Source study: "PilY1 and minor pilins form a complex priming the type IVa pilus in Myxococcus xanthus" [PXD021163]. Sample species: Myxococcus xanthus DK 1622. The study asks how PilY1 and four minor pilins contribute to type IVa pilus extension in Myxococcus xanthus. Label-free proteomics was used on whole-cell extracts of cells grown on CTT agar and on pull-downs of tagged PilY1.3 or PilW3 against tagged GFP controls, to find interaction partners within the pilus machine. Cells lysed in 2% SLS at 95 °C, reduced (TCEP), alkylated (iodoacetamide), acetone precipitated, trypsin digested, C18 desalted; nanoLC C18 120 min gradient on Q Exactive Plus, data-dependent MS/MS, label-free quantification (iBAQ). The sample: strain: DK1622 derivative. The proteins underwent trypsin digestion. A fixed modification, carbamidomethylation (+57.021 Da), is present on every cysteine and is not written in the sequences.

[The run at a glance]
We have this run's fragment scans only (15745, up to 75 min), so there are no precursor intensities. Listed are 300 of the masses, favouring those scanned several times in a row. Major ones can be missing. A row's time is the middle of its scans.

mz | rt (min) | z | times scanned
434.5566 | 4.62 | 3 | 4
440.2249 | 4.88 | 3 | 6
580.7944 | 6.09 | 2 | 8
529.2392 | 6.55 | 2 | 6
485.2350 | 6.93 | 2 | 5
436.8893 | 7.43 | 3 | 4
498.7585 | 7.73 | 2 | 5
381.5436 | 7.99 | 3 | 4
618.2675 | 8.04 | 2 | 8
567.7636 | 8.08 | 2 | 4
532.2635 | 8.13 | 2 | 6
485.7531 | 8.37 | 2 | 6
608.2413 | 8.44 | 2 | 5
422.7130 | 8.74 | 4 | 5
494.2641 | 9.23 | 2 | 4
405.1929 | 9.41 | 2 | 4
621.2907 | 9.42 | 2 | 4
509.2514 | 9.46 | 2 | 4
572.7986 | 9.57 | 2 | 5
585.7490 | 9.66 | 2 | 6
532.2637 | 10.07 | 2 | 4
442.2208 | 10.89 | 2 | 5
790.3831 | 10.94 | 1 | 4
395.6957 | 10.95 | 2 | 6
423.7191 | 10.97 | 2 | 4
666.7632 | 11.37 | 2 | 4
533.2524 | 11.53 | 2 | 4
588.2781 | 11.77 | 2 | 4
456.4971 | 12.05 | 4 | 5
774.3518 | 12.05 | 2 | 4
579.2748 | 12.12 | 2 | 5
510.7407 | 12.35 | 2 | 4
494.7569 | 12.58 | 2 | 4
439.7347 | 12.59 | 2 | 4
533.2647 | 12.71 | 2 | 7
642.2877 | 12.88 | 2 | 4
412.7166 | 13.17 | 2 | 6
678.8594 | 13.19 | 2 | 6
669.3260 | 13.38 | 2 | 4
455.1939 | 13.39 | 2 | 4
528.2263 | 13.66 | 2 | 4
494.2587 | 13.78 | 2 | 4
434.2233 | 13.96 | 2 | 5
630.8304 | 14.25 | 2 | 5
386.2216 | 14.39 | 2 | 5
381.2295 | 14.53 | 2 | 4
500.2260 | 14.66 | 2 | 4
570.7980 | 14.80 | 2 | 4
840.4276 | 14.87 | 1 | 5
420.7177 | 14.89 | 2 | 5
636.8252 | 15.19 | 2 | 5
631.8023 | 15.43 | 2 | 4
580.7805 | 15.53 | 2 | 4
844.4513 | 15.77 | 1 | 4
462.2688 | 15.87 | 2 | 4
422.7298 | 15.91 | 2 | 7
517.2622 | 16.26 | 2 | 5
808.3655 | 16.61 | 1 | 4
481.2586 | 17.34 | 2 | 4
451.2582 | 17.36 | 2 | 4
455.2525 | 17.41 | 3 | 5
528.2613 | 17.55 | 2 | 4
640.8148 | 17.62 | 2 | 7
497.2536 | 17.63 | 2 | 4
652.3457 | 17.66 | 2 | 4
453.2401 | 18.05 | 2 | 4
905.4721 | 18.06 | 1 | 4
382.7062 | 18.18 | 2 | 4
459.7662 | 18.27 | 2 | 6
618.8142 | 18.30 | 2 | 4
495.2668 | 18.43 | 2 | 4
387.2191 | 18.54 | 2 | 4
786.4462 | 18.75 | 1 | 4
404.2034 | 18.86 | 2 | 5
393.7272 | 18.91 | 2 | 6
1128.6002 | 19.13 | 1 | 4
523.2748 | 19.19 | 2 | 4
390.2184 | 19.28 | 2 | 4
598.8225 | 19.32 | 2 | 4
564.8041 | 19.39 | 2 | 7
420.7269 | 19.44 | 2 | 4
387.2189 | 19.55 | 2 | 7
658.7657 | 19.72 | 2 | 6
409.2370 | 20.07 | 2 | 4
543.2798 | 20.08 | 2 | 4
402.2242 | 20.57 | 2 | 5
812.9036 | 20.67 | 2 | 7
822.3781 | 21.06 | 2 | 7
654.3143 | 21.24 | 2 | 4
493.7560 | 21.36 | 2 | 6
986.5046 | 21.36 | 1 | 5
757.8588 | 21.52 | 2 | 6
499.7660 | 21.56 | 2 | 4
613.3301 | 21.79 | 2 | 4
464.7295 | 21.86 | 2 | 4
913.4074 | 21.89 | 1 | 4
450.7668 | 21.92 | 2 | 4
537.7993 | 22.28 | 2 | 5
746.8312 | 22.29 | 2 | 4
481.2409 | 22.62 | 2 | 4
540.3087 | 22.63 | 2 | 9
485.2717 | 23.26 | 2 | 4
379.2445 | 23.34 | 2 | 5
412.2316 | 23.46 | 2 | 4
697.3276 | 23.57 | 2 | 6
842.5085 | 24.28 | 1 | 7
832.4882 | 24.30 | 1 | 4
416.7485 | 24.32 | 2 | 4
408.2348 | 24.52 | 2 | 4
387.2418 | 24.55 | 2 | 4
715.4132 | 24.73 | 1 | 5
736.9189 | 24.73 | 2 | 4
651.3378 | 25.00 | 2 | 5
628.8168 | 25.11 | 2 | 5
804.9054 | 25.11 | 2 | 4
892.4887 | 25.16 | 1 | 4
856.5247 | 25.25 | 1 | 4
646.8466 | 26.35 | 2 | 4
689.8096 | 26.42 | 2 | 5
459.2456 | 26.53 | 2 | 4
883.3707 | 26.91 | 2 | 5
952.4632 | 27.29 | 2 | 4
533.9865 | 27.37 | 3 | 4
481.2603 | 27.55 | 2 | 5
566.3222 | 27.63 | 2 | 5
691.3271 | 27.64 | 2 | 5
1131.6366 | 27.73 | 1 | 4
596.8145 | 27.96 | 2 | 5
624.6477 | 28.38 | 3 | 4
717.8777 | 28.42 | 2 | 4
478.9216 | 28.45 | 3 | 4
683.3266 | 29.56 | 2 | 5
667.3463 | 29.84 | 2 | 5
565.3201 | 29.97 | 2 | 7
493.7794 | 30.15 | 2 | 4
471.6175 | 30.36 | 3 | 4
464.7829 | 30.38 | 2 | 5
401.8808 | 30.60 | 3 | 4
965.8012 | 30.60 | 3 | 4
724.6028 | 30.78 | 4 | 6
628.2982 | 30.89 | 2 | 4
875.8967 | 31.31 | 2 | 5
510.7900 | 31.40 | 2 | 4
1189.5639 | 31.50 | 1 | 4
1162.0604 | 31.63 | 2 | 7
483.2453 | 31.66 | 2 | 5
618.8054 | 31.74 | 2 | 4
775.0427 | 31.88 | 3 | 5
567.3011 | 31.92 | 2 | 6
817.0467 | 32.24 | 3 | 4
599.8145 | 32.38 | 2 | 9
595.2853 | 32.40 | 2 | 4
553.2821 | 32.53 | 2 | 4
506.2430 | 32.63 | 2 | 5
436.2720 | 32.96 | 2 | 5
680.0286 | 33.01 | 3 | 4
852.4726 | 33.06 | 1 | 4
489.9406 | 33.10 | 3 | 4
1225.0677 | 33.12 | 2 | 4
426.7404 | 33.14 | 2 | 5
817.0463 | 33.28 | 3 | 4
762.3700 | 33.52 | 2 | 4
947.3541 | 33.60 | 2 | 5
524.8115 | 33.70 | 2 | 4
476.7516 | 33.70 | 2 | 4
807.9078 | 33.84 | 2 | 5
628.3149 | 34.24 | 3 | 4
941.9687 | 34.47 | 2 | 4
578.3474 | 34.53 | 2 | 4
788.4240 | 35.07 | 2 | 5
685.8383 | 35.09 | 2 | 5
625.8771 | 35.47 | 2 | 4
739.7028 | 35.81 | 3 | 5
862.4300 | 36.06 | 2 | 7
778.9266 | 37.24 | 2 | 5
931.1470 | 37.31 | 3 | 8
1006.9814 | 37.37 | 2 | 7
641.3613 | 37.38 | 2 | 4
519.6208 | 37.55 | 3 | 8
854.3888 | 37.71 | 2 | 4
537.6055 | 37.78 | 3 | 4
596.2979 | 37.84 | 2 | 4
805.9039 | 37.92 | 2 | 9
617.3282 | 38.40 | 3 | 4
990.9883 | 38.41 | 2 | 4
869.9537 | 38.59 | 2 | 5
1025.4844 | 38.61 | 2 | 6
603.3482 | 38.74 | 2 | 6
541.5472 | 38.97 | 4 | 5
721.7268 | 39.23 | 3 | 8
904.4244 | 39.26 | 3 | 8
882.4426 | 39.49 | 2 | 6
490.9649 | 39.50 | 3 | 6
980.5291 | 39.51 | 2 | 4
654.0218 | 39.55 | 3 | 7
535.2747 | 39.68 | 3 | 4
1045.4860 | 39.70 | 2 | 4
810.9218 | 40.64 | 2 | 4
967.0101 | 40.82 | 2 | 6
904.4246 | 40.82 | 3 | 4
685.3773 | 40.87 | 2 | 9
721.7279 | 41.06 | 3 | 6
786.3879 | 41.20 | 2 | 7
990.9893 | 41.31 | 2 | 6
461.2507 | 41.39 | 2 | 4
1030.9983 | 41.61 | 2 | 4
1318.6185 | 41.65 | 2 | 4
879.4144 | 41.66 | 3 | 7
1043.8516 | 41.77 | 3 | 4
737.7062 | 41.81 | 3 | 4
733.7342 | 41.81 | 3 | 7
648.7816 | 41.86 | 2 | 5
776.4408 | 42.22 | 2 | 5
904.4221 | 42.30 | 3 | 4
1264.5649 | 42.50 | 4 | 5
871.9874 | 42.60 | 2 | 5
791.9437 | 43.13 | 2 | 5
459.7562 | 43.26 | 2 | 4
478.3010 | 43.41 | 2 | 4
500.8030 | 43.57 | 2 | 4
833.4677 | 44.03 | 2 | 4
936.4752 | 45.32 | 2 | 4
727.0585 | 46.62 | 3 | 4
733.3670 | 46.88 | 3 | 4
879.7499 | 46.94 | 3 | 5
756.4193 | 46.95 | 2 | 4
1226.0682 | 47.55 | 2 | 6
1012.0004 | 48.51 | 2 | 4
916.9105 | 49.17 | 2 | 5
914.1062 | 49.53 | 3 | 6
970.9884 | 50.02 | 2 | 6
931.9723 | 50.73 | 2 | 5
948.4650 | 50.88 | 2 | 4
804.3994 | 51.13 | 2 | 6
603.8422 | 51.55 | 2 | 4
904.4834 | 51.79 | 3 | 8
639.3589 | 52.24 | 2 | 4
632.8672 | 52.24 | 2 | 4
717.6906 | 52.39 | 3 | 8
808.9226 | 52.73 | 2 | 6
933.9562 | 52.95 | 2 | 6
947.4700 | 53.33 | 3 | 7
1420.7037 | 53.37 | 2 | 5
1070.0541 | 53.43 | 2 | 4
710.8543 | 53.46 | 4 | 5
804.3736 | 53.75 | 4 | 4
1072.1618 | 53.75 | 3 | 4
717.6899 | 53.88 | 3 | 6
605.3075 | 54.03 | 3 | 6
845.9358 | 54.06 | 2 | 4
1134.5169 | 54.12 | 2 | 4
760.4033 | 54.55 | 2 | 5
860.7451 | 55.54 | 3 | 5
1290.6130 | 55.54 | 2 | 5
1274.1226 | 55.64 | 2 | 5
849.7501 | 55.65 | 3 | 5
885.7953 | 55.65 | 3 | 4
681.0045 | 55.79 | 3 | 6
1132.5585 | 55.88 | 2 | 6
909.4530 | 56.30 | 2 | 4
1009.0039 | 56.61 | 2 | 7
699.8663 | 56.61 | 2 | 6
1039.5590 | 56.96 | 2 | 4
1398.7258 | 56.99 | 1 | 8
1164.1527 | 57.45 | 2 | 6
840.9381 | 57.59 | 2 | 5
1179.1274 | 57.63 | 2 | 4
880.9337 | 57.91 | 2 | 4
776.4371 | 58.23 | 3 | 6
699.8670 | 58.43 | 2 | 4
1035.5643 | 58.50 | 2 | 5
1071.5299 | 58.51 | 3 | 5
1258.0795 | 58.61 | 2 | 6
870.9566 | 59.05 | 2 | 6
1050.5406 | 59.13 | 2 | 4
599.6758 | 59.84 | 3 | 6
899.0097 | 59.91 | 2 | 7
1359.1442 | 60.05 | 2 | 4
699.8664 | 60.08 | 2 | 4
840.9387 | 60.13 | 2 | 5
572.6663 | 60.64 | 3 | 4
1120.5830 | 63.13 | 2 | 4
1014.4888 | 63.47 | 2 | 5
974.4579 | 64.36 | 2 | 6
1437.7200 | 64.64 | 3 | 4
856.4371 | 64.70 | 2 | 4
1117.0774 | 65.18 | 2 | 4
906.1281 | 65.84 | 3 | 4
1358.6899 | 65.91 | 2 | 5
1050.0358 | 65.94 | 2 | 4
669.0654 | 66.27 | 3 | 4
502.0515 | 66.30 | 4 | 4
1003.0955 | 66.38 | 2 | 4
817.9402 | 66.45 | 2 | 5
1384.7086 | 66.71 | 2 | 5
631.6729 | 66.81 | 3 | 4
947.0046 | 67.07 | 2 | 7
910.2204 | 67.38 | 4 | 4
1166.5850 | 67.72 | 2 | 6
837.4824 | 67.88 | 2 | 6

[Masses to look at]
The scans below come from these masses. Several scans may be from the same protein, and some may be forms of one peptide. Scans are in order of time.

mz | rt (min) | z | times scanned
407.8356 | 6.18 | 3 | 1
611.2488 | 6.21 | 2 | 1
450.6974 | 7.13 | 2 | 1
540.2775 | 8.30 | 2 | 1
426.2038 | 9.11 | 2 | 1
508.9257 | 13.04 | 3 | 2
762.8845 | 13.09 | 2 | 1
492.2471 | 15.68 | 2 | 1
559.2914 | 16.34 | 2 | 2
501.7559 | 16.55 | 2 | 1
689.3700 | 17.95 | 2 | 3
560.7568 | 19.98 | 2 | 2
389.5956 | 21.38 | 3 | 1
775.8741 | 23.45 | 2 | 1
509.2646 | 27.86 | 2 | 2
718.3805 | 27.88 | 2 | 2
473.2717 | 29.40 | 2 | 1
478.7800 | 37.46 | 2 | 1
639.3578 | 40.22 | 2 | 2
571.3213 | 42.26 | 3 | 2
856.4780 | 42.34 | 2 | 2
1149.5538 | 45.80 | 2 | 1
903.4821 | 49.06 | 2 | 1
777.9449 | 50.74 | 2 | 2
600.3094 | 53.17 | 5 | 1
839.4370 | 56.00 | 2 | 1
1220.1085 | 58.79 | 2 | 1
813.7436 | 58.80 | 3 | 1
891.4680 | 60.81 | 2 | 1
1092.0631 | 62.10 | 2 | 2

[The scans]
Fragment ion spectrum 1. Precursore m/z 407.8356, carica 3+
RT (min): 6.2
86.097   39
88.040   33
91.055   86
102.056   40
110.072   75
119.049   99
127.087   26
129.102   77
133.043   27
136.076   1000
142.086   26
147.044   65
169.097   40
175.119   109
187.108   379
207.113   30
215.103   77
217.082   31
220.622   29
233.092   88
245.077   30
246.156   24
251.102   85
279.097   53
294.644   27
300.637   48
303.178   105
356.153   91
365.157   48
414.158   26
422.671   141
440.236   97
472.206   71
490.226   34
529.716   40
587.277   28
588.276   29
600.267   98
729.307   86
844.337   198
Fragment annotation:
175.119 → y1 +R
303.178 → y2 +Q
440.236 → y3 +H
220.622 → y3 2+
600.267 → y4 +C
300.637 → y4 2+
729.307 → y5 +E
365.157 → y5 2+
844.337 → y6 +D
422.671 → y6 2+
472.206 → y7 2+ +V
529.716 → y8 2+ +D
279.097 → b2 +YD
356.153 → y5-H2O 2+
414.158 → y6-NH3 2+
251.102 → a2
187.108 → int(DV-CO)
215.103 → int(DV)
217.082 → int(DE-CO)
245.077 → int(DE)
88.040 → immonium D
102.056 → immonium E
110.072 → immonium H
133.043 → immonium C(cam)
136.076 → immonium Y
Matches: {"YDVDECHQR": 0.99}
From: DNA-directed RNA polymerase subunit beta (rpoB, Q1D7U3)

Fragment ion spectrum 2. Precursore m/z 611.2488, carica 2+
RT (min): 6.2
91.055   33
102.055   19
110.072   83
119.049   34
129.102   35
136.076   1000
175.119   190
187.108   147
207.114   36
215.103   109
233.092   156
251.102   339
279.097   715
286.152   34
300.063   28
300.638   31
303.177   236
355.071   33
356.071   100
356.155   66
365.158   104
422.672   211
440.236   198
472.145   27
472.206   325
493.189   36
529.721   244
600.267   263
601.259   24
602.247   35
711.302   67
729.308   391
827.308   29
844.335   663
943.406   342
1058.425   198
Same neutral mass as scan 1, in a different charge state and at about the same time. Recurring here: scan 1's y4, y4 2+, y5, y5 2+, y6, y6 2+, y7 2+ and y8 2+.
Fragment annotation:
175.119 → y1 +R
303.177 → y2 +Q
440.236 → y3 +H
600.267 → y4 +C
300.638 → y4 2+
729.308 → y5 +E
365.158 → y5 2+
844.335 → y6 +D
422.672 → y6 2+
943.406 → y7 +V
472.206 → y7 2+
1058.425 → y8 +D
529.721 → y8 2+
279.097 → b2 +YD
493.189 → b4 +VD
286.152 → y2-NH3
711.302 → y5-H2O
356.155 → y5-H2O 2+
827.308 → y6-NH3
251.102 → a2
602.247 → precursor-H2O 2+
187.108 → int(DV-CO)
215.103 → int(DV)
102.055 → immonium E
110.072 → immonium H
136.076 → immonium Y
Matches: {"YDVDECHQR": 0.99}
From: DNA-directed RNA polymerase subunit beta (rpoB, Q1D7U3)

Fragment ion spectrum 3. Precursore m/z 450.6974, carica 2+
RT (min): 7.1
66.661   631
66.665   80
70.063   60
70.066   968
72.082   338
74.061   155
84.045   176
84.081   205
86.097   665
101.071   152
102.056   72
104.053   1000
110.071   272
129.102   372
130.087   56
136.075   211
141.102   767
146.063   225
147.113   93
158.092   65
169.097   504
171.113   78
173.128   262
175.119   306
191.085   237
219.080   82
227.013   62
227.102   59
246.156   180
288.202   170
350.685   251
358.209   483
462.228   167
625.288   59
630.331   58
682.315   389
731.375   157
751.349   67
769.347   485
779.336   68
Fragment annotation:
175.119 → y1 +R
246.156 → y2 +A
462.228 → y4 +SE
625.288 → y5 +Y
682.315 → y6 +G
769.347 → y7 +S
219.080 → b2 +MS
158.092 → y1-NH3
191.085 → a2
84.045 → immonium E-H2O
102.056 → immonium E
104.053 → immonium M
136.075 → immonium Y
Matches: {"MSGYSEAR": 0.99}
From: Lipoprotein (MXAN_2160, Q1DAE0)

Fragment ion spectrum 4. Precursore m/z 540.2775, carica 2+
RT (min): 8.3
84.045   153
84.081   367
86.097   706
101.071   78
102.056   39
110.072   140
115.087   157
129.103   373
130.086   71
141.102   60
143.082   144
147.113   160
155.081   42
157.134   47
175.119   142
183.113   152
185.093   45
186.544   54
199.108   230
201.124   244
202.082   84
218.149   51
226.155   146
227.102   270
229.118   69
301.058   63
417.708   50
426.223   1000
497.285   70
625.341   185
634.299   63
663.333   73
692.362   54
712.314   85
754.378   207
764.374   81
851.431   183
Fragment annotation:
147.113 → y1 +K
218.149 → y2 +A
497.285 → y5 +AAH
625.341 → y6 +Q
754.378 → y7 +E
851.431 → y8 +P
426.223 → y8 2+
229.118 → b2 +LD
129.103 → y1-H2O
130.086 → y1-NH3
417.708 → y8-NH3 2+
201.124 → a2
115.087 → int(AA-CO)
143.082 → int(AA)
199.108 → int(PE-CO)
227.102 → int(PE)
84.045 → immonium E-H2O
84.081 → immonium K-NH3
86.097 → immonium L/I
101.071 → immonium Q
102.056 → immonium E
110.072 → immonium H
Matches: {"LDPEQAAHAK": 0.99}
From: Encapsulin nanocompartment cargo protein EncC (encC, Q1D3Y8)

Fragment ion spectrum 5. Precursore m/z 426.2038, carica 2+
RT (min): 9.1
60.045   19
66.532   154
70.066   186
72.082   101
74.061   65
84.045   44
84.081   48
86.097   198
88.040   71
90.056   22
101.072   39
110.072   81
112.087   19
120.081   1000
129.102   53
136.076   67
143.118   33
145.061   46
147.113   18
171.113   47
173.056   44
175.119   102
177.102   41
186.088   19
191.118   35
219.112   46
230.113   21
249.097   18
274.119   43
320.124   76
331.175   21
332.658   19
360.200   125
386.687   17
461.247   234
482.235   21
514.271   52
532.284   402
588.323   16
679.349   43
Fragment annotation:
175.119 → y1 +R
360.200 → y3 +GQ
461.247 → y4 +T
532.284 → y5 +A
679.349 → y6 +F
173.056 → b2 +DG
320.124 → b3 +F
514.271 → y5-H2O
331.175 → y6-H2O 2+
88.040 → a1
145.061 → a2
186.088 → int(GQ)
191.118 → int(FA-CO)
219.112 → int(FA)
230.113 → int(ATG)
74.061 → immonium T
84.045 → immonium Q-NH3
101.072 → immonium Q
112.087 → immonium R-NH3
120.081 → immonium F
Matches: {"DGFATGQR": 0.99}
From: Lipoprotein (MXAN_2160, Q1DAE0)

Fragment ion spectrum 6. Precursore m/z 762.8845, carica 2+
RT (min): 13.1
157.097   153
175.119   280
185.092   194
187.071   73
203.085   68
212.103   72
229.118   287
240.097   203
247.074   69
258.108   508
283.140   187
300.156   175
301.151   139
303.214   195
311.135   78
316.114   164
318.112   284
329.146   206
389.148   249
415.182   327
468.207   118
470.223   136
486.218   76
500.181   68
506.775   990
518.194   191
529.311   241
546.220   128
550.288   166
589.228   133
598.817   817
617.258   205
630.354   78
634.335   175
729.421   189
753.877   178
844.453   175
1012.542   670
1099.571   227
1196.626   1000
Fragment annotation:
175.119 → y1 +R
303.214 → y2 +K
529.311 → y4 +PE
630.354 → y5 +T
729.421 → y6 +V
844.453 → y7 +D
1012.542 → y9 +PA
506.775 → y9 2+
1099.571 → y10 +S
550.288 → y10 2+
1196.626 → y11 +P
598.817 → y11 2+
634.335 → y12 2+ +A
187.071 → b2 +EG
258.108 → b3 +A
329.146 → b4 +A
240.097 → b3-H2O
311.135 → b4-H2O
301.151 → a4
753.877 → precursor-H2O 2+
157.097 → int(PS-CO)
185.092 → int(PS)
468.207 → int(PSPAD)
Matches: {"EGAAPSPADVTPEKR": 0.99}
From: Encapsulin nanocompartment cargo protein EncC (encC, Q1D3Y8)

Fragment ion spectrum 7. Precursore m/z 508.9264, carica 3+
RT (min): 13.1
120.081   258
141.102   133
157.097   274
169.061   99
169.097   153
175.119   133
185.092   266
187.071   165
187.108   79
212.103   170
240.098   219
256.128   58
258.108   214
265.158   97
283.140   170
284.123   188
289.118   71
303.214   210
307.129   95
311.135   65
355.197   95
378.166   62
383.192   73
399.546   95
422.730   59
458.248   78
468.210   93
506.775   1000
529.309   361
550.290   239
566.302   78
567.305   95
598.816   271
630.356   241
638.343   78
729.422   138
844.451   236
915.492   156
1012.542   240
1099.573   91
The same neutral mass as scan 6, in a different charge state and at about the same time. The peaks in common include scan 6's y5, y6, y7, y9, y9 2+, y10, y10 2+ and y11 2+.
Fragment annotation:
175.119 → y1 +R
303.214 → y2 +K
529.309 → y4 +PE
265.158 → y4 2+
630.356 → y5 +T
729.422 → y6 +V
844.451 → y7 +D
422.730 → y7 2+
915.492 → y8 +A
458.248 → y8 2+
1012.542 → y9 +P
506.775 → y9 2+
1099.573 → y10 +S
550.290 → y10 2+
598.816 → y11 2+ +P
187.071 → b2 +EG
258.108 → b3 +A
169.061 → b2-H2O
240.098 → b3-H2O
311.135 → b4-H2O
141.102 → int(AP-CO)
157.097 → int(PS-CO)
169.097 → int(AP)
185.092 → int(PS)
256.128 → int(APS)
284.123 → int(PAD)
355.197 → int(PEK)
383.192 → int(PADV)
468.210 → int(PSPAD)
Matches: {"EGAAPSPADVTPEKR": 0.99}
From: Encapsulin nanocompartment cargo protein EncC (encC, Q1D3Y8)

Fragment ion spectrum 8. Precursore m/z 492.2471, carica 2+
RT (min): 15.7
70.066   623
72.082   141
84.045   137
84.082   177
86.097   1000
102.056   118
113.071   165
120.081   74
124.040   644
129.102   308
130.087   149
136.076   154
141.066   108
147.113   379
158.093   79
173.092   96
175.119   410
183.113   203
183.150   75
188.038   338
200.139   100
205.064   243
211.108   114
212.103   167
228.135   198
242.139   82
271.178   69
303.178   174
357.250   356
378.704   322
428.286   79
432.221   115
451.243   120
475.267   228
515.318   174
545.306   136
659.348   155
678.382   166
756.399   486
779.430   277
Fragment annotation:
147.113 → y1 +K
357.250 → y3 +PI
428.286 → y4 +A
515.318 → y5 +S
678.382 → y6 +Y
779.430 → y7 +T
205.064 → b2 +GM[Oxidation]
129.102 → y1-H2O
130.087 → y1-NH3
141.066 → b2-CH4SO
70.066 → immonium P
84.082 → immonium K-NH3
86.097 → immonium L/I
136.076 → immonium Y
Matches: {"GM[Oxidation]TYSAPIK": 0.99}
From: DNA-directed RNA polymerase subunit beta (rpoB, Q1D7U3)

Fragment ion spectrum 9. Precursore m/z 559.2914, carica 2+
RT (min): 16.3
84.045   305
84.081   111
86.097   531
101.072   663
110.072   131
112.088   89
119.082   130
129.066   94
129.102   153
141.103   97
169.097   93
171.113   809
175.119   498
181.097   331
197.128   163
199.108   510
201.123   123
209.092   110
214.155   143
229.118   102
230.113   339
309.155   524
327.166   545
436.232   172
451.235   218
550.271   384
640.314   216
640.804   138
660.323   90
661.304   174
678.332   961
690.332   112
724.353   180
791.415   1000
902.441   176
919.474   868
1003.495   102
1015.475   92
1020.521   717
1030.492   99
Fragment annotation:
175.119 → y1 +R
436.232 → y3 +NF
550.271 → y4 +N
678.332 → y5 +Q
791.415 → y6 +I
919.474 → y7 +Q
1020.521 → y8 +T
199.108 → b2 +PT
327.166 → b3 +Q
661.304 → y5-NH3
902.441 → y7-NH3
1003.495 → y8-NH3
181.097 → b2-H2O
309.155 → b3-H2O
171.113 → a2
230.113 → int(TQ)
84.045 → immonium Q-NH3
86.097 → immonium L/I
101.072 → immonium Q
112.088 → immonium R-NH3
Matches: {"PTQIQNNFR": 0.99}
From: DNA-directed RNA polymerase subunit beta (rpoB, Q1D7U3)

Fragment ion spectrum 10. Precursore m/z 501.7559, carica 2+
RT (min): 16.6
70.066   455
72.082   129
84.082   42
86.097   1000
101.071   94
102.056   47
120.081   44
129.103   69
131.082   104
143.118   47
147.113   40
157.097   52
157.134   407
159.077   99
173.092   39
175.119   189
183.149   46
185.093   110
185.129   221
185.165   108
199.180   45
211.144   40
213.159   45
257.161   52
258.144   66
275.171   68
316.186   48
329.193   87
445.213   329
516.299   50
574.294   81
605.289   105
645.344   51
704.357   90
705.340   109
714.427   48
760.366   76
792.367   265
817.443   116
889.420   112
Fragment annotation:
175.119 → y1 +R
574.294 → y5
705.340 → y6 +M
792.367 → y7 +S
889.420 → y8 +P
445.213 → y8 2+
211.144 → b2 +IP
183.149 → a2
157.097 → int(PS-CO)
185.093 → int(PS)
70.066 → immonium P
86.097 → immonium L/I
101.071 → immonium Q
102.056 → immonium E
Matches: {"IPSMQEAAR": 0.99}
From: Transcription termination/antitermination protein NusA (nusA, Q1DAM8)

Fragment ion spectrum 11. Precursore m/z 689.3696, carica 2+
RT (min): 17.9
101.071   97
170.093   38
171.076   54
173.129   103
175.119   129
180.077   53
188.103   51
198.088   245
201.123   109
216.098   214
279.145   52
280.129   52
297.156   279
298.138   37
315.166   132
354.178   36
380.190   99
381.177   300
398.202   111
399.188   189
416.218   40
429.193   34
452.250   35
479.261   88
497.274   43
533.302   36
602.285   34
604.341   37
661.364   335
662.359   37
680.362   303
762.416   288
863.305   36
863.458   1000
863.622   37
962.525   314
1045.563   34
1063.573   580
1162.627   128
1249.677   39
Fragment annotation:
175.119 → y1 +R
533.302 → y5
604.341 → y6 +A
661.364 → y7 +G
762.416 → y8 +T
863.458 → y9 +T
962.525 → y10 +V
1063.573 → y11 +T
1249.677 → y13 +SV
216.098 → b2 +QS
315.166 → b3 +V
416.218 → b4 +T
1045.563 → y11-H2O
198.088 → b2-H2O
297.156 → b3-H2O
298.138 → b3-NH3
398.202 → b4-H2O
399.188 → b4-NH3
497.274 → b5-H2O
101.071 → a1
188.103 → a2
680.362 → precursor-H2O 2+
173.129 → int(VT-CO)
201.123 → int(VT)
Matches: {"QSVTVTTGATASVR": 0.99}
From: Lipoprotein (MXAN_2160, Q1DAE0)

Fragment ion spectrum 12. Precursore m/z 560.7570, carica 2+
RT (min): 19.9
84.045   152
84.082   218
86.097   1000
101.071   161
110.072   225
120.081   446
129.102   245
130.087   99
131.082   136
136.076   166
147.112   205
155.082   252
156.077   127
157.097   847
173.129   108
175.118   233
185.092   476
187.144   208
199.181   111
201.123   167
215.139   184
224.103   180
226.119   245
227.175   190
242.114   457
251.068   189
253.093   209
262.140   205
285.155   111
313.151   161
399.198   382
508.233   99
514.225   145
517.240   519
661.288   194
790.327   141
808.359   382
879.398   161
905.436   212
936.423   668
Fragment annotation:
147.112 → y1 +K
262.140 → y2 +D
399.198 → y3 +H
514.225 → y4 +D
661.288 → y5 +F
808.359 → y6 +F
879.398 → y7 +A
936.423 → y8 +G
517.240 → y9 2+ +P
185.092 → b2 +SP
242.114 → b3 +G
313.151 → b4 +A
129.102 → y1-H2O
130.087 → y1-NH3
508.233 → y9-H2O 2+
224.103 → b3-H2O
157.097 → a2
285.155 → a4
155.082 → int(PG)
226.119 → int(PGA)
253.093 → int(DH)
84.082 → immonium K-NH3
110.072 → immonium H
120.081 → immonium F
Matches: {"SPGAFFDHDK": 0.99}
From: DNA-directed RNA polymerase subunit beta (rpoB, Q1D7U3)

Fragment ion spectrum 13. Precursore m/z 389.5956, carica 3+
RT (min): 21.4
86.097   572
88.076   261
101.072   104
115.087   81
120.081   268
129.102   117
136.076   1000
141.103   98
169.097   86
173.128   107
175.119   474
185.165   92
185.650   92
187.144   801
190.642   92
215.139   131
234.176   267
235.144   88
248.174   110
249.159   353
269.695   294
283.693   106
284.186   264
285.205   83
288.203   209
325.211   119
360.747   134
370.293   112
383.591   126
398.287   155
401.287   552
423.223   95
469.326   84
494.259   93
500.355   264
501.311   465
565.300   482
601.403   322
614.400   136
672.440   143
Fragment annotation:
175.119 → y1 +R
288.203 → y2 +I
401.287 → y3 +L
500.355 → y4 +V
601.403 → y5 +T
672.440 → y6 +A
285.205 → b2 +RK
398.287 → b3 +L
248.174 → b4 2+ +P
283.693 → b5 2+ +A
190.642 → b3-H2O 2+
325.211 → b6-H2O 2+
370.293 → a3
383.591 → precursor-H2O 3+
86.097 → immonium L/I
Matches: {"RKLPATVLIR": 0.99}
From: DNA-directed RNA polymerase subunit beta (rpoB, Q1D7U3)

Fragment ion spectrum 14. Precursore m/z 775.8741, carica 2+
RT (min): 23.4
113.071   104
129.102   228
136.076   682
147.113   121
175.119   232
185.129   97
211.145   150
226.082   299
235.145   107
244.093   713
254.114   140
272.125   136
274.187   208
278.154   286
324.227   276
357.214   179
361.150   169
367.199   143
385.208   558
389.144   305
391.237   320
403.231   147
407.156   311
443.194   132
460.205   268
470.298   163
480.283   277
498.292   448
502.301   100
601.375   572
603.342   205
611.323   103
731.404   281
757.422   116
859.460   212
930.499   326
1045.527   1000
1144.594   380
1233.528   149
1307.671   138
Fragment annotation:
175.119 → y1 +R
274.187 → y2 +V
403.231 → y3 +E
502.301 → y4 +V
603.342 → y5 +T
731.404 → y6 +Q
859.460 → y7 +Q
930.499 → y8 +A
1045.527 → y9 +D
1144.594 → y10 +V
1307.671 → y11 +Y
244.093 → b2 +EN
407.156 → b3 +Y
226.082 → b2-H2O
389.144 → b3-H2O
136.076 → immonium Y
Matches: {"ENYVDAQQTVEVR": 0.99}
From: Lipoprotein (MXAN_2160, Q1DAE0)

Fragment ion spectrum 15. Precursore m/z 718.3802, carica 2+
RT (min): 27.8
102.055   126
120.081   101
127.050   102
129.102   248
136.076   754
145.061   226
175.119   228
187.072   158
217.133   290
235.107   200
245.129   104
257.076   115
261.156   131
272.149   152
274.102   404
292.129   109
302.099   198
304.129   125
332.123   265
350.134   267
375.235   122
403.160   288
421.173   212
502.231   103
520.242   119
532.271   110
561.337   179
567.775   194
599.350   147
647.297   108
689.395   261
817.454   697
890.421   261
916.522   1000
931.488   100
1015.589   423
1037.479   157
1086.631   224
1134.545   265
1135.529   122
Fragment annotation:
175.119 → y1 +R
375.235 → y3 +TV
561.337 → y5 +SV
689.395 → y6 +Q
817.454 → y7 +Q
916.522 → y8 +V
1015.589 → y9 +V
1086.631 → y10 +A
187.072 → b2 +EG
350.134 → b3 +Y
421.173 → b4 +A
520.242 → b5 +V
332.123 → b3-H2O
403.160 → b4-H2O
502.231 → b5-H2O
102.055 → a1
235.107 → int(YA)
292.129 → int(GYA)
136.076 → immonium Y
Matches: {"EGYAVVQQSVTVR": 0.99}
From: Lipoprotein (MXAN_2160, Q1DAE0)

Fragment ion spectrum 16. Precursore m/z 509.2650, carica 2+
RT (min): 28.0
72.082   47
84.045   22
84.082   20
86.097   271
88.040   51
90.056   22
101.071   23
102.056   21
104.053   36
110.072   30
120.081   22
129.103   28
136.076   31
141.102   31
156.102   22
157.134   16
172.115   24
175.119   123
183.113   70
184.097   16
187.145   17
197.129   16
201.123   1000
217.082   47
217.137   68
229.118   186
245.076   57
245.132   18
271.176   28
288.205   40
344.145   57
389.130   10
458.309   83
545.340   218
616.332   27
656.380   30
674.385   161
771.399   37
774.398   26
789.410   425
Fragment annotation:
175.119 → y1 +R
288.205 → y2 +I
458.309 → y4 +GI
545.340 → y5 +S
674.385 → y6 +E
789.410 → y7 +D
229.118 → b2 +DL
344.145 → b3 +D
271.176 → y2-NH3
771.399 → y7-H2O
88.040 → a1
201.123 → a2
217.082 → int(ES)
245.076 → int(DE)
389.130 → int(DESG)
84.045 → immonium E-H2O
86.097 → immonium L/I
102.056 → immonium E
Matches: {"DLDESGIIR": 0.99}
From: DNA-directed RNA polymerase subunit beta (rpoB, Q1D7U3)

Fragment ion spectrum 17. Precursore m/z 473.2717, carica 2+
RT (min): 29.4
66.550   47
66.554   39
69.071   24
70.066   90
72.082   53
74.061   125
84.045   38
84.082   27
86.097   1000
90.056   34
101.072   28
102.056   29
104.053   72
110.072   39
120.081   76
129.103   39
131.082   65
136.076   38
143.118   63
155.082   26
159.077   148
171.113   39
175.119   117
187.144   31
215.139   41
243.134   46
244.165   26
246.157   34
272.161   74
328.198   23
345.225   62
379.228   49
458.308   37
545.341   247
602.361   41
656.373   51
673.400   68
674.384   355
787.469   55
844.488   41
Fragment annotation:
175.119 → y1 +R
246.157 → y2 +A
345.225 → y3 +V
458.308 → y4 +I
545.341 → y5 +S
674.384 → y6 +E
787.469 → y7 +I
844.488 → y8 +G
159.077 → b2 +TG
272.161 → b3 +I
328.198 → y3-NH3
656.373 → y6-H2O
74.061 → a1
131.082 → a2
244.165 → a3
143.118 → int(GI-CO)
171.113 → int(GI)
215.139 → int(IE-CO)
243.134 → int(IE)
72.082 → immonium V
84.045 → immonium E-H2O
86.097 → immonium L/I
102.056 → immonium E
Matches: {"TGIESIVAR": 0.99}
From: DNA-directed RNA polymerase subunit beta (rpoB, Q1D7U3)

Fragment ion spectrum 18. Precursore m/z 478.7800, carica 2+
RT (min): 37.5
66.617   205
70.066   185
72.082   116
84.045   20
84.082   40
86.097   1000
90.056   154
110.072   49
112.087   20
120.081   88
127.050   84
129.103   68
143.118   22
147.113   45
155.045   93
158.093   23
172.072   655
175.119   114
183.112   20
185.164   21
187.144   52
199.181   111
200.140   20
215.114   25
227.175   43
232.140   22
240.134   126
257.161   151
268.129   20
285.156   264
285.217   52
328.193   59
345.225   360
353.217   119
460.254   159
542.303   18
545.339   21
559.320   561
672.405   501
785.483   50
Fragment annotation:
175.119 → y1 +R
232.140 → y2 +G
345.225 → y3 +L
460.254 → y4 +D
559.320 → y5 +V
672.405 → y6 +I
785.483 → y7 +I
172.072 → b2 +GN
285.156 → b3 +I
158.093 → y1-NH3
215.114 → y2-NH3
155.045 → b2-NH3
268.129 → b3-NH3
257.161 → a3
199.181 → int(II-CO)
227.175 → int(II)
72.082 → immonium V
86.097 → immonium L/I
112.087 → immonium R-NH3
Matches: {"GNIIVDLGR": 0.99}
From: Transcription termination/antitermination protein NusA (nusA, Q1DAM8)

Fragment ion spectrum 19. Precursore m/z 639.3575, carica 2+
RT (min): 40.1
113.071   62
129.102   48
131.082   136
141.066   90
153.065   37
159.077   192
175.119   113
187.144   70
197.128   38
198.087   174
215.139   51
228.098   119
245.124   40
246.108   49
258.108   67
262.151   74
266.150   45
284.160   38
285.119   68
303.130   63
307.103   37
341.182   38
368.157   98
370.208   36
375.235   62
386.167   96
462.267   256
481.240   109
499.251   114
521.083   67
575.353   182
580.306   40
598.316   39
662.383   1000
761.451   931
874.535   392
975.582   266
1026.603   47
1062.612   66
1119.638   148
Fragment annotation:
175.119 → y1 +R
262.151 → y2 +S
375.235 → y3 +L
462.267 → y4 +S
575.353 → y5 +L
662.383 → y6 +S
761.451 → y7 +V
874.535 → y8 +L
975.582 → y9 +T
1062.612 → y10 +S
1119.638 → y11 +G
159.077 → b2 +GT
303.130 → b4 +GS
245.124 → y2-NH3
141.066 → b2-H2O
198.087 → b3-H2O
285.119 → b4-H2O
386.167 → b5-H2O
499.251 → b6-H2O
598.316 → b7-H2O
131.082 → a2
187.144 → int(TL-CO)
197.128 → int(TL-H2O)
215.139 → int(TL)
228.098 → int(TGS-H2O)
246.108 → int(TGS)
Matches: {"GTGSTLVSLSLSR": 0.99}
From: Lipoprotein (MXAN_2160, Q1DAE0)

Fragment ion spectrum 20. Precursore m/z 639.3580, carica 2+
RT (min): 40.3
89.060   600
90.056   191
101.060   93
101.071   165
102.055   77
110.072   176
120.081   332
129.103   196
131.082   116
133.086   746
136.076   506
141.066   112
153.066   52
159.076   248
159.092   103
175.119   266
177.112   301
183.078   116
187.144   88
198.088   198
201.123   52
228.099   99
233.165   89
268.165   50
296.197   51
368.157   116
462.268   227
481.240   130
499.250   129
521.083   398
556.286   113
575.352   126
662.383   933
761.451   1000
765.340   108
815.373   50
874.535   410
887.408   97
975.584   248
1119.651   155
Same precursor as scan 19 and at about the same time. Shared peaks include scan 19's b2, y1, y4, y5, y6, y7, y8 and y9.
Fragment annotation:
175.119 → y1 +R
462.268 → y4 +SLS
575.352 → y5 +L
662.383 → y6 +S
761.451 → y7 +V
874.535 → y8 +L
975.584 → y9 +T
159.076 → b2 +GT
141.066 → b2-H2O
198.088 → b3-H2O
499.250 → b6-H2O
131.082 → a2
201.123 → int(SL)
Matches: {"GTGSTLVSLSLSR": 0.99}
From: Lipoprotein (MXAN_2160, Q1DAE0)

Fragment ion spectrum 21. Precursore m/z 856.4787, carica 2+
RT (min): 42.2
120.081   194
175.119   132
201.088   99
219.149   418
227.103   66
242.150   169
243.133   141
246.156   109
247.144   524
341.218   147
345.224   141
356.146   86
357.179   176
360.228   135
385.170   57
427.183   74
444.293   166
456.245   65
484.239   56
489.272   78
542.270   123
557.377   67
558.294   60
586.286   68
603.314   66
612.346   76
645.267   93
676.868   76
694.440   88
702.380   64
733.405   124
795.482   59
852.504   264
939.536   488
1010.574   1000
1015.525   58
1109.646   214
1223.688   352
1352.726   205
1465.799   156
Fragment annotation:
175.119 → y1 +R
246.156 → y2 +A
345.224 → y3 +V
444.293 → y4 +V
557.377 → y5 +I
694.440 → y6 +H
795.482 → y7 +T
852.504 → y8 +G
939.536 → y9 +S
1010.574 → y10 +A
1109.646 → y11 +V
1223.688 → y12 +N
612.346 → y12 2+
1352.726 → y13 +E
676.868 → y13 2+
1465.799 → y14 +L
733.405 → y14 2+
247.144 → b2 +FV
360.228 → b3 +L
489.272 → b4 +E
603.314 → b5 +N
702.380 → b6 +V
586.286 → b5-NH3
219.149 → a2
243.133 → int(LE)
357.179 → int(LEN)
456.245 → int(VLEN)
120.081 → immonium F
Matches: {"FVLENVASGTHIVVAR": 0.99}
From: Lipoprotein (MXAN_2160, Q1DAE0)

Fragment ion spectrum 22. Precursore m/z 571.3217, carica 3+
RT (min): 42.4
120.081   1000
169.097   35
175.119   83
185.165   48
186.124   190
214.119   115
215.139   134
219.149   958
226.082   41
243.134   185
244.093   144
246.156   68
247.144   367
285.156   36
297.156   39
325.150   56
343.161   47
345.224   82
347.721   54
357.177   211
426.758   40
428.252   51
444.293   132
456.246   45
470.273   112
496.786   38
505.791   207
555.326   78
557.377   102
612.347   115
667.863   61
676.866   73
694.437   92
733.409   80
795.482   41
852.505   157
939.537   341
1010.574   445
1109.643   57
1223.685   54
Same neutral mass as scan 21, at another charge and at about the same time. Recurring here: that scan's y8, y9, y10, y11, y12, y12 2+, y13 2+ and y14 2+.
Fragment annotation:
175.119 → y1 +R
246.156 → y2 +A
345.224 → y3 +V
444.293 → y4 +V
557.377 → y5 +I
694.437 → y6 +H
347.721 → y6 2+
795.482 → y7 +T
852.505 → y8 +G
426.758 → y8 2+
939.537 → y9 +S
470.273 → y9 2+
1010.574 → y10 +A
505.791 → y10 2+
1109.643 → y11 +V
555.326 → y11 2+
1223.685 → y12 +N
612.347 → y12 2+
676.866 → y13 2+ +E
733.409 → y14 2+ +L
247.144 → b2 +FV
496.786 → y10-H2O 2+
667.863 → y13-H2O 2+
219.149 → a2
186.124 → int(NV-CO)
214.119 → int(NV)
215.139 → int(LE-CO)
226.082 → int(EN-H2O)
243.134 → int(LE)
244.093 → int(EN)
285.156 → int(NVA)
325.150 → int(ENV-H2O)
343.161 → int(ENV)
357.177 → int(LEN)
456.246 → int(VLEN)
120.081 → immonium F
Matches: {"FVLENVASGTHIVVAR": 0.99}
From: Lipoprotein (MXAN_2160, Q1DAE0)

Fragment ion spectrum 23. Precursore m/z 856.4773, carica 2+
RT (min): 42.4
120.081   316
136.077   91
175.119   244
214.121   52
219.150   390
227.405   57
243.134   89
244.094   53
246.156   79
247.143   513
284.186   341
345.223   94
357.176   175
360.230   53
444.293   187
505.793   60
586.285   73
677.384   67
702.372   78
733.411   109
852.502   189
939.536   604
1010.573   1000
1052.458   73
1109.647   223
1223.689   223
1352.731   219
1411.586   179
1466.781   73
The same precursor as scan 21 and at about the same time. Shared peaks include scan 21's y4, y8, y9, y10, y11, y12, y13 and y14 2+.
Fragment annotation:
175.119 → y1 +R
246.156 → y2 +A
345.223 → y3 +V
444.293 → y4 +V
852.502 → y8
939.536 → y9 +S
1010.573 → y10 +A
505.793 → y10 2+
1109.647 → y11 +V
1223.689 → y12 +N
1352.731 → y13 +E
733.411 → y14 2+ +L
247.143 → b2 +FV
360.230 → b3 +L
702.372 → b6 +ENV
1466.781 → b14
586.285 → b5-NH3
219.150 → a2
243.134 → int(LE)
244.094 → int(EN)
357.176 → int(LEN)
120.081 → immonium F
Matches: {"FVLENVASGTHIVVAR": 0.99}
From: Lipoprotein (MXAN_2160, Q1DAE0)

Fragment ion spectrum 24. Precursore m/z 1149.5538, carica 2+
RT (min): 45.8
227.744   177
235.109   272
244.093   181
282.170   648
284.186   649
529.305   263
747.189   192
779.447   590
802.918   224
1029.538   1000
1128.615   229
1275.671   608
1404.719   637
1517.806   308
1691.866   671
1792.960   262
Fragment annotation:
529.305 → y4
779.447 → y6 +HL
1029.538 → y8 +SY
1128.615 → y9 +V
1275.671 → y10 +F
1404.719 → y11 +E
1517.806 → y12 +L
802.918 → y13 2+ +S
1691.866 → y14 +S
235.109 → a2
244.093 → int(NE)
Matches: {"DFNETSSLEFVSYHLERPK": 0.99}
From: DNA-directed RNA polymerase subunit beta (rpoB, Q1D7U3)

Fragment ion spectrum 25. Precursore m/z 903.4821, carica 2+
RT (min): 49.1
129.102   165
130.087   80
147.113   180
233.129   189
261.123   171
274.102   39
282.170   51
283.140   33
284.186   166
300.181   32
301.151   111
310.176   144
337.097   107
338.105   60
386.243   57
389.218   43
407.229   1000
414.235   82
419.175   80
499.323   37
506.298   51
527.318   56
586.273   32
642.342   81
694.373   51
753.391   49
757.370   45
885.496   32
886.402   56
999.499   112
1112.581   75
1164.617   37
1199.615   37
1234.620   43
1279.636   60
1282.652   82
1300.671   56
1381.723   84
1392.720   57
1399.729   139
Fragment annotation:
147.113 → y1 +K
310.176 → y2 +Y
407.229 → y3 +P
506.298 → y4 +V
694.373 → y6 +ST
1164.617 → y10
1279.636 → y11 +D
1392.720 → y12 +L
301.151 → b3 +KGD
414.235 → b4 +I
527.318 → b5 +L
642.342 → b6 +D
757.370 → b7 +D
999.499 → b9 +EL
1112.581 → b10 +L
1199.615 → b11 +S
1300.671 → b12 +T
1399.729 → b13 +V
129.102 → y1-H2O
130.087 → y1-NH3
389.218 → y3-H2O
283.140 → b3-H2O
1282.652 → b12-H2O
1381.723 → b13-H2O
386.243 → a4
499.323 → a5
233.129 → int(PY-CO)
261.123 → int(PY)
Matches: {"KGDILDDELLSTVPYK": 0.99}
From: DNA-directed RNA polymerase subunit beta (rpoB, Q1D7U3)

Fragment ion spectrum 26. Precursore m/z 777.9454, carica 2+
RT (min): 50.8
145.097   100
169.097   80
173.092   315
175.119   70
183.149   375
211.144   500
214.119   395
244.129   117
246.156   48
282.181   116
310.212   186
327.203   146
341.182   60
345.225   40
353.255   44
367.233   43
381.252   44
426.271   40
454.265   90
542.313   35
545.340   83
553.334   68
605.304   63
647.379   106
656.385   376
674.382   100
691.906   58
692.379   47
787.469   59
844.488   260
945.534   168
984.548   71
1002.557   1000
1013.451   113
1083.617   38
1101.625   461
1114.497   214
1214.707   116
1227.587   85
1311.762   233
Against scan 17, this peptide measures about 609.35 Da heavier. Recurring here: scan 17's y1, y2, y3, y5, y6, y7 and y8.
Fragment annotation:
175.119 → y1 +R
246.156 → y2 +A
345.225 → y3 +V
545.340 → y5 +SI
674.382 → y6 +E
787.469 → y7 +I
844.488 → y8 +G
945.534 → y9 +T
1002.557 → y10 +G
1101.625 → y11 +V
1214.707 → y12 +L
1311.762 → y13 +P
656.385 → y13 2+
691.906 → y14 2+ +A
173.092 → b2 +TA
244.129 → b3 +A
341.182 → b4 +P
454.265 → b5 +L
553.334 → b6 +V
984.548 → y10-H2O
1083.617 → y11-H2O
542.313 → y11-H2O 2+
647.379 → y13-H2O 2+
145.097 → a2
426.271 → a5
169.097 → int(AP)
183.149 → int(PL-CO)
211.144 → int(PL)
282.181 → int(APL)
310.212 → int(PLV)
367.233 → int(PLVG)
381.252 → int(APLV)
Matches: {"TAAPLVGTGIESIVAR": 0.99}
From: DNA-directed RNA polymerase subunit beta (rpoB, Q1D7U3)

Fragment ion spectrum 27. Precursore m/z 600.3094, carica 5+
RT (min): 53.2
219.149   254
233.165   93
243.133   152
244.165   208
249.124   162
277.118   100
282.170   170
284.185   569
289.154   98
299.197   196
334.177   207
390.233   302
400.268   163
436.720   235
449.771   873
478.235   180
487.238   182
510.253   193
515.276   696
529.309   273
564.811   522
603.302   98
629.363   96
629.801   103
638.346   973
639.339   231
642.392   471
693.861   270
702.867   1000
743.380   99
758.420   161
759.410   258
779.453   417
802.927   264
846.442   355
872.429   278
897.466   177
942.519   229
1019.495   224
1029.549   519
Relative to scan 24, this peptide measures about 699.42 Da heavier. The peaks in common include scan 24's y4, y6, y8 and y13 2+.
Fragment annotation:
244.165 → y2 +PK
400.268 → y3 +R
529.309 → y4 +E
642.392 → y5 +L
779.453 → y6 +H
390.233 → y6 2+
942.519 → y7 +Y
1029.549 → y8 +S
515.276 → y8 2+
564.811 → y9 2+ +V
638.346 → y10 2+ +F
702.867 → y11 2+ +E
759.410 → y12 2+ +L
802.927 → y13 2+ +S
846.442 → y14 2+ +S
334.177 → b3 +SVF
603.302 → b10 2+
693.861 → y11-H2O 2+
1019.495 → b18-H2O 2+
243.133 → int(LE)
249.124 → int(EF-CO)
277.118 → int(EF)
743.380 → int(PIRDFN)
Matches: {"SVFPIRDFNETSSLEFVSYHLERPK": 0.99}
From: DNA-directed RNA polymerase subunit beta (rpoB, Q1D7U3)

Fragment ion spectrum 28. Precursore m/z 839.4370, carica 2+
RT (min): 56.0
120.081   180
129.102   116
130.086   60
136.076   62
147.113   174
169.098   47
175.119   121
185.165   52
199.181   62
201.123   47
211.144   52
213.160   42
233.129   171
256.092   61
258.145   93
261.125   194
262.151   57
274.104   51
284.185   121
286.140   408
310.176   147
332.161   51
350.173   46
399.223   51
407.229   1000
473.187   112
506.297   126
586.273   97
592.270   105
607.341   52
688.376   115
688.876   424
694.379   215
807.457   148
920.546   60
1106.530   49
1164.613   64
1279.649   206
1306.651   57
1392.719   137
Relative to scan 25, the neutral mass is about 128.09 Da lighter. The peaks in common include that scan's y1, y2, y3, y4, y6, y10, y11 and y12. Moved by the same mass: that scan's b4 to 286.140 (b3 here), b5 to 399.223 (b4 here).
Fragment annotation:
147.113 → y1 +K
310.176 → y2 +Y
407.229 → y3 +P
506.297 → y4 +V
607.341 → y5 +T
694.379 → y6 +S
807.457 → y7 +L
920.546 → y8 +L
1164.613 → y10 +DE
1279.649 → y11 +D
1392.719 → y12 +L
286.140 → b3 +GDI
399.223 → b4 +L
129.102 → y1-H2O
130.086 → y1-NH3
258.145 → a3
201.123 → int(LS)
233.129 → int(PY-CO)
261.125 → int(PY)
473.187 → int(LDDE)
136.076 → immonium Y
Matches: {"GDILDDELLSTVPYK": 0.90}
From: DNA-directed RNA polymerase subunit beta (rpoB, Q1D7U3)

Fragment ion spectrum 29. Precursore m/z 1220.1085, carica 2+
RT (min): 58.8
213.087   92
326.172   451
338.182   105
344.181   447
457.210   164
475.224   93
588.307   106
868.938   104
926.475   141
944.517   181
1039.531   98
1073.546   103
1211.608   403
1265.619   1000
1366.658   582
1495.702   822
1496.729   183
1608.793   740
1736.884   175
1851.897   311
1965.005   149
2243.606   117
Fragment annotation:
338.182 → y2 +YR
1039.531 → y8
1265.619 → y10 +PE
1366.658 → y11 +T
1495.702 → y12 +E
1608.793 → y13 +L
1736.884 → y14 +K
868.938 → y14 2+
1851.897 → y15 +D
926.475 → y15 2+
1965.005 → y16 +L
344.181 → b3 +ETL
475.224 → b4 +M
588.307 → b5 +L
944.517 → b8 +DKL
1073.546 → b9 +E
213.087 → b2-H2O
326.172 → b3-H2O
457.210 → b4-H2O
1211.608 → precursor-NH3 2+
Matches: {"ETLMLDKLETPEQSIMEIYR": 0.99}
From: DNA-directed RNA polymerase subunit beta (rpoB, Q1D7U3)

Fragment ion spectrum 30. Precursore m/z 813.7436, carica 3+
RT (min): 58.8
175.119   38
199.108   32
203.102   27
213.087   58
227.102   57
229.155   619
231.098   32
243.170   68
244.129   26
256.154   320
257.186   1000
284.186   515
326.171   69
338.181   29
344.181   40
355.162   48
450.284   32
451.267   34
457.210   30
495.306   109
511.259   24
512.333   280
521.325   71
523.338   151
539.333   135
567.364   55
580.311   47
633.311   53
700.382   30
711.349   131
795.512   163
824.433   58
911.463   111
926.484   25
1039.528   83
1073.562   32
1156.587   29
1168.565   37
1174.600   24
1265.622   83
Same neutral mass as scan 29, in a different charge state and at about the same time. Recurring here: scan 29's b3, b9, y2, y8 and y10.
Fragment annotation:
175.119 → y1 +R
338.181 → y2 +Y
451.267 → y3 +I
580.311 → y4 +E
711.349 → y5 +M
824.433 → y6 +I
911.463 → y7 +S
1039.528 → y8 +Q
1168.565 → y9 +E
1265.622 → y10 +P
633.311 → y10 2+
231.098 → b2 +ET
344.181 → b3 +L
1073.562 → b9
1174.600 → b10 +T
511.259 → y8-H2O 2+
213.087 → b2-H2O
326.171 → b3-H2O
457.210 → b4-H2O
1156.587 → b10-H2O
203.102 → a2
355.162 → int(PEQ)
Matches: {"ETLMLDKLETPEQSIMEIYR": 0.99}
From: DNA-directed RNA polymerase subunit beta (rpoB, Q1D7U3)

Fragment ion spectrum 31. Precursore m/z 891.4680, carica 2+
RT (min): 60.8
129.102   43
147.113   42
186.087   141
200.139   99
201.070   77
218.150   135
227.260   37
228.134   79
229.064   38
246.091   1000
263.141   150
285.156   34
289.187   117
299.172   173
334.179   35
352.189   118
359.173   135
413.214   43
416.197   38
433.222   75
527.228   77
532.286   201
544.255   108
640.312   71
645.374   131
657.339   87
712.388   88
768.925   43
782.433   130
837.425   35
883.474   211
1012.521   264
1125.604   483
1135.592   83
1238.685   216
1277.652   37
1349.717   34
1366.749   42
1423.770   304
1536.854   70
Fragment annotation:
147.113 → y1 +K
218.150 → y2 +A
289.187 → y3 +A
532.286 → y5 +GW
645.374 → y6 +L
782.433 → y7 +H
883.474 → y8 +T
1012.521 → y9 +E
1125.604 → y10 +L
1238.685 → y11 +I
1366.749 → y12 +Q
1423.770 → y13 +G
712.388 → y13 2+
1536.854 → y14 +I
768.925 → y14 2+
246.091 → b2 +MN
359.173 → b3 +I
416.197 → b4 +G
544.255 → b5 +Q
657.339 → b6 +I
129.102 → y1-H2O
200.139 → y2-H2O
1349.717 → y12-NH3
229.064 → b2-NH3
527.228 → b5-NH3
640.312 → b6-NH3
186.087 → int(GQ)
228.134 → int(NI)
285.156 → int(NIG)
299.172 → int(IGQ)
413.214 → int(NIGQ)
Matches: {"MNIGQILETHLGWAAK": 0.99}
From: DNA-directed RNA polymerase subunit beta (rpoB, Q1D7U3)

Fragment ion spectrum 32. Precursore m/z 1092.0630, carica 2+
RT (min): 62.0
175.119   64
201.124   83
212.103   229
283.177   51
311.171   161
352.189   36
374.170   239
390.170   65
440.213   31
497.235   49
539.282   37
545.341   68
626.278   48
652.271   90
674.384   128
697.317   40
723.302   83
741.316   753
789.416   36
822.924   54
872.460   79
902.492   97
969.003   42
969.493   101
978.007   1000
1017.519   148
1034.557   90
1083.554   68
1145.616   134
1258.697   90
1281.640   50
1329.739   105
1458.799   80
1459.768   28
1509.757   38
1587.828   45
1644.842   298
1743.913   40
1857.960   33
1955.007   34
Compared with scan 16, the neutral mass is about 1165.60 Da heavier. Recurring here: scan 16's y1, y5, y6 and y7. Shifted by that mass: that scan's b3 to 1509.757 (b14 here).
Fragment annotation:
175.119 → y1 +R
545.341 → y5
674.384 → y6 +E
789.416 → y7 +D
902.492 → y8 +L
1017.519 → y9 +D
1145.616 → y10 +K
1258.697 → y11 +L
1329.739 → y12 +A
1587.828 → y14 +EE
1644.842 → y15 +G
822.924 → y15 2+
1743.913 → y16 +V
872.460 → y16 2+
1857.960 → y17 +N
1955.007 → y18 +P
978.007 → y18 2+
1034.557 → y19 2+ +I
440.213 → b4
539.282 → b5 +V
1281.640 → b12
1509.757 → b14 +LD
969.003 → y18-H2O 2+
969.493 → y18-NH3 2+
201.124 → a2
1083.554 → precursor-NH3 2+
212.103 → int(PN)
311.171 → int(PNV)
497.235 → int(PNVGE)
626.278 → int(PNVGEE)
Matches: {"DIPNVGEEALKDLDESGIIR": 0.99}
From: DNA-directed RNA polymerase subunit beta (rpoB, Q1D7U3)

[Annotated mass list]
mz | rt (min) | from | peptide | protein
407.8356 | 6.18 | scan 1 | YDVDECHQR | rpoB
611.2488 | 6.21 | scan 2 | YDVDECHQR | rpoB
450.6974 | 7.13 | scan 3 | MSGYSEAR | Lipoprotein (Q1DAE0)
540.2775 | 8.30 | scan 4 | LDPEQAAHAK | encC
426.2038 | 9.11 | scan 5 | DGFATGQR | Lipoprotein (Q1DAE0)
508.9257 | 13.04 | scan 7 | EGAAPSPADVTPEKR | encC
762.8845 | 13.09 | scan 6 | EGAAPSPADVTPEKR | encC
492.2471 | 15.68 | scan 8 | GM[Oxidation]TYSAPIK | rpoB
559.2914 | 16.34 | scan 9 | PTQIQNNFR | rpoB
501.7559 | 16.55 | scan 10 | IPSMQEAAR | nusA
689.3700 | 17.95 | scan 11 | QSVTVTTGATASVR | Lipoprotein (Q1DAE0)
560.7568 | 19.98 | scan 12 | SPGAFFDHDK | rpoB
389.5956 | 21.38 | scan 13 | RKLPATVLIR | rpoB
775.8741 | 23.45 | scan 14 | ENYVDAQQTVEVR | Lipoprotein (Q1DAE0)
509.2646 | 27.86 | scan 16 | DLDESGIIR | rpoB
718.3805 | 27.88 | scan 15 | EGYAVVQQSVTVR | Lipoprotein (Q1DAE0)
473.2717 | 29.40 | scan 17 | TGIESIVAR | rpoB
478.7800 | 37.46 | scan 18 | GNIIVDLGR | nusA
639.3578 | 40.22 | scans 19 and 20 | GTGSTLVSLSLSR | Lipoprotein (Q1DAE0)
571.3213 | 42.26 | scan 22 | FVLENVASGTHIVVAR | Lipoprotein (Q1DAE0)
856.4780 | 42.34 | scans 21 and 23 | FVLENVASGTHIVVAR | Lipoprotein (Q1DAE0)
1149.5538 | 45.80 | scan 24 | DFNETSSLEFVSYHLERPK | rpoB
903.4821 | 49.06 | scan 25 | KGDILDDELLSTVPYK | rpoB
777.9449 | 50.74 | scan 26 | TAAPLVGTGIESIVAR | rpoB
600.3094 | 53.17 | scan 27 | SVFPIRDFNETSSLEFVSYHLERPK | rpoB
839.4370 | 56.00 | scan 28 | GDILDDELLSTVPYK | rpoB
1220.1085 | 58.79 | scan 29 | ETLMLDKLETPEQSIMEIYR | rpoB
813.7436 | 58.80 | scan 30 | ETLMLDKLETPEQSIMEIYR | rpoB
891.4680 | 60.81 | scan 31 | MNIGQILETHLGWAAK | rpoB
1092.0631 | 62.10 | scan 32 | DIPNVGEEALKDLDESGIIR | rpoB

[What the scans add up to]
- Scans 1, 2, 8, 9, 12, 13, 16, 17, 24, 25, 26, 27, 28, 29, 30, 31 and 32: 15 peptides of DNA-directed RNA polymerase subunit beta (rpoB, Q1D7U3). These scans cover residues 2-10, 59-101, 158-167, 208-217, 371-390, 717-732, 876-895, 1022-1037 and 1148-1163 of its 1408 residues.
- Scans 3, 5, 11, 14, 15, 19, 20, 21, 22 and 23: 7 peptides of Lipoprotein (MXAN_2160, Q1DAE0). These scans cover residues 126-163, 237-249, 305-317, 386-398 and 548-555 of its 988 residues.
- Scans 4, 6 and 7: 2 peptides of Encapsulin nanocompartment cargo protein EncC (encC, Q1D3Y8). These scans cover residues 75-84 and 108-122 of its 130 residues.
- Scans 10 and 18: 2 peptides of Transcription termination/antitermination protein NusA (nusA, Q1DAM8). These scans cover residues 183-191 and 433-441 of its 566 residues.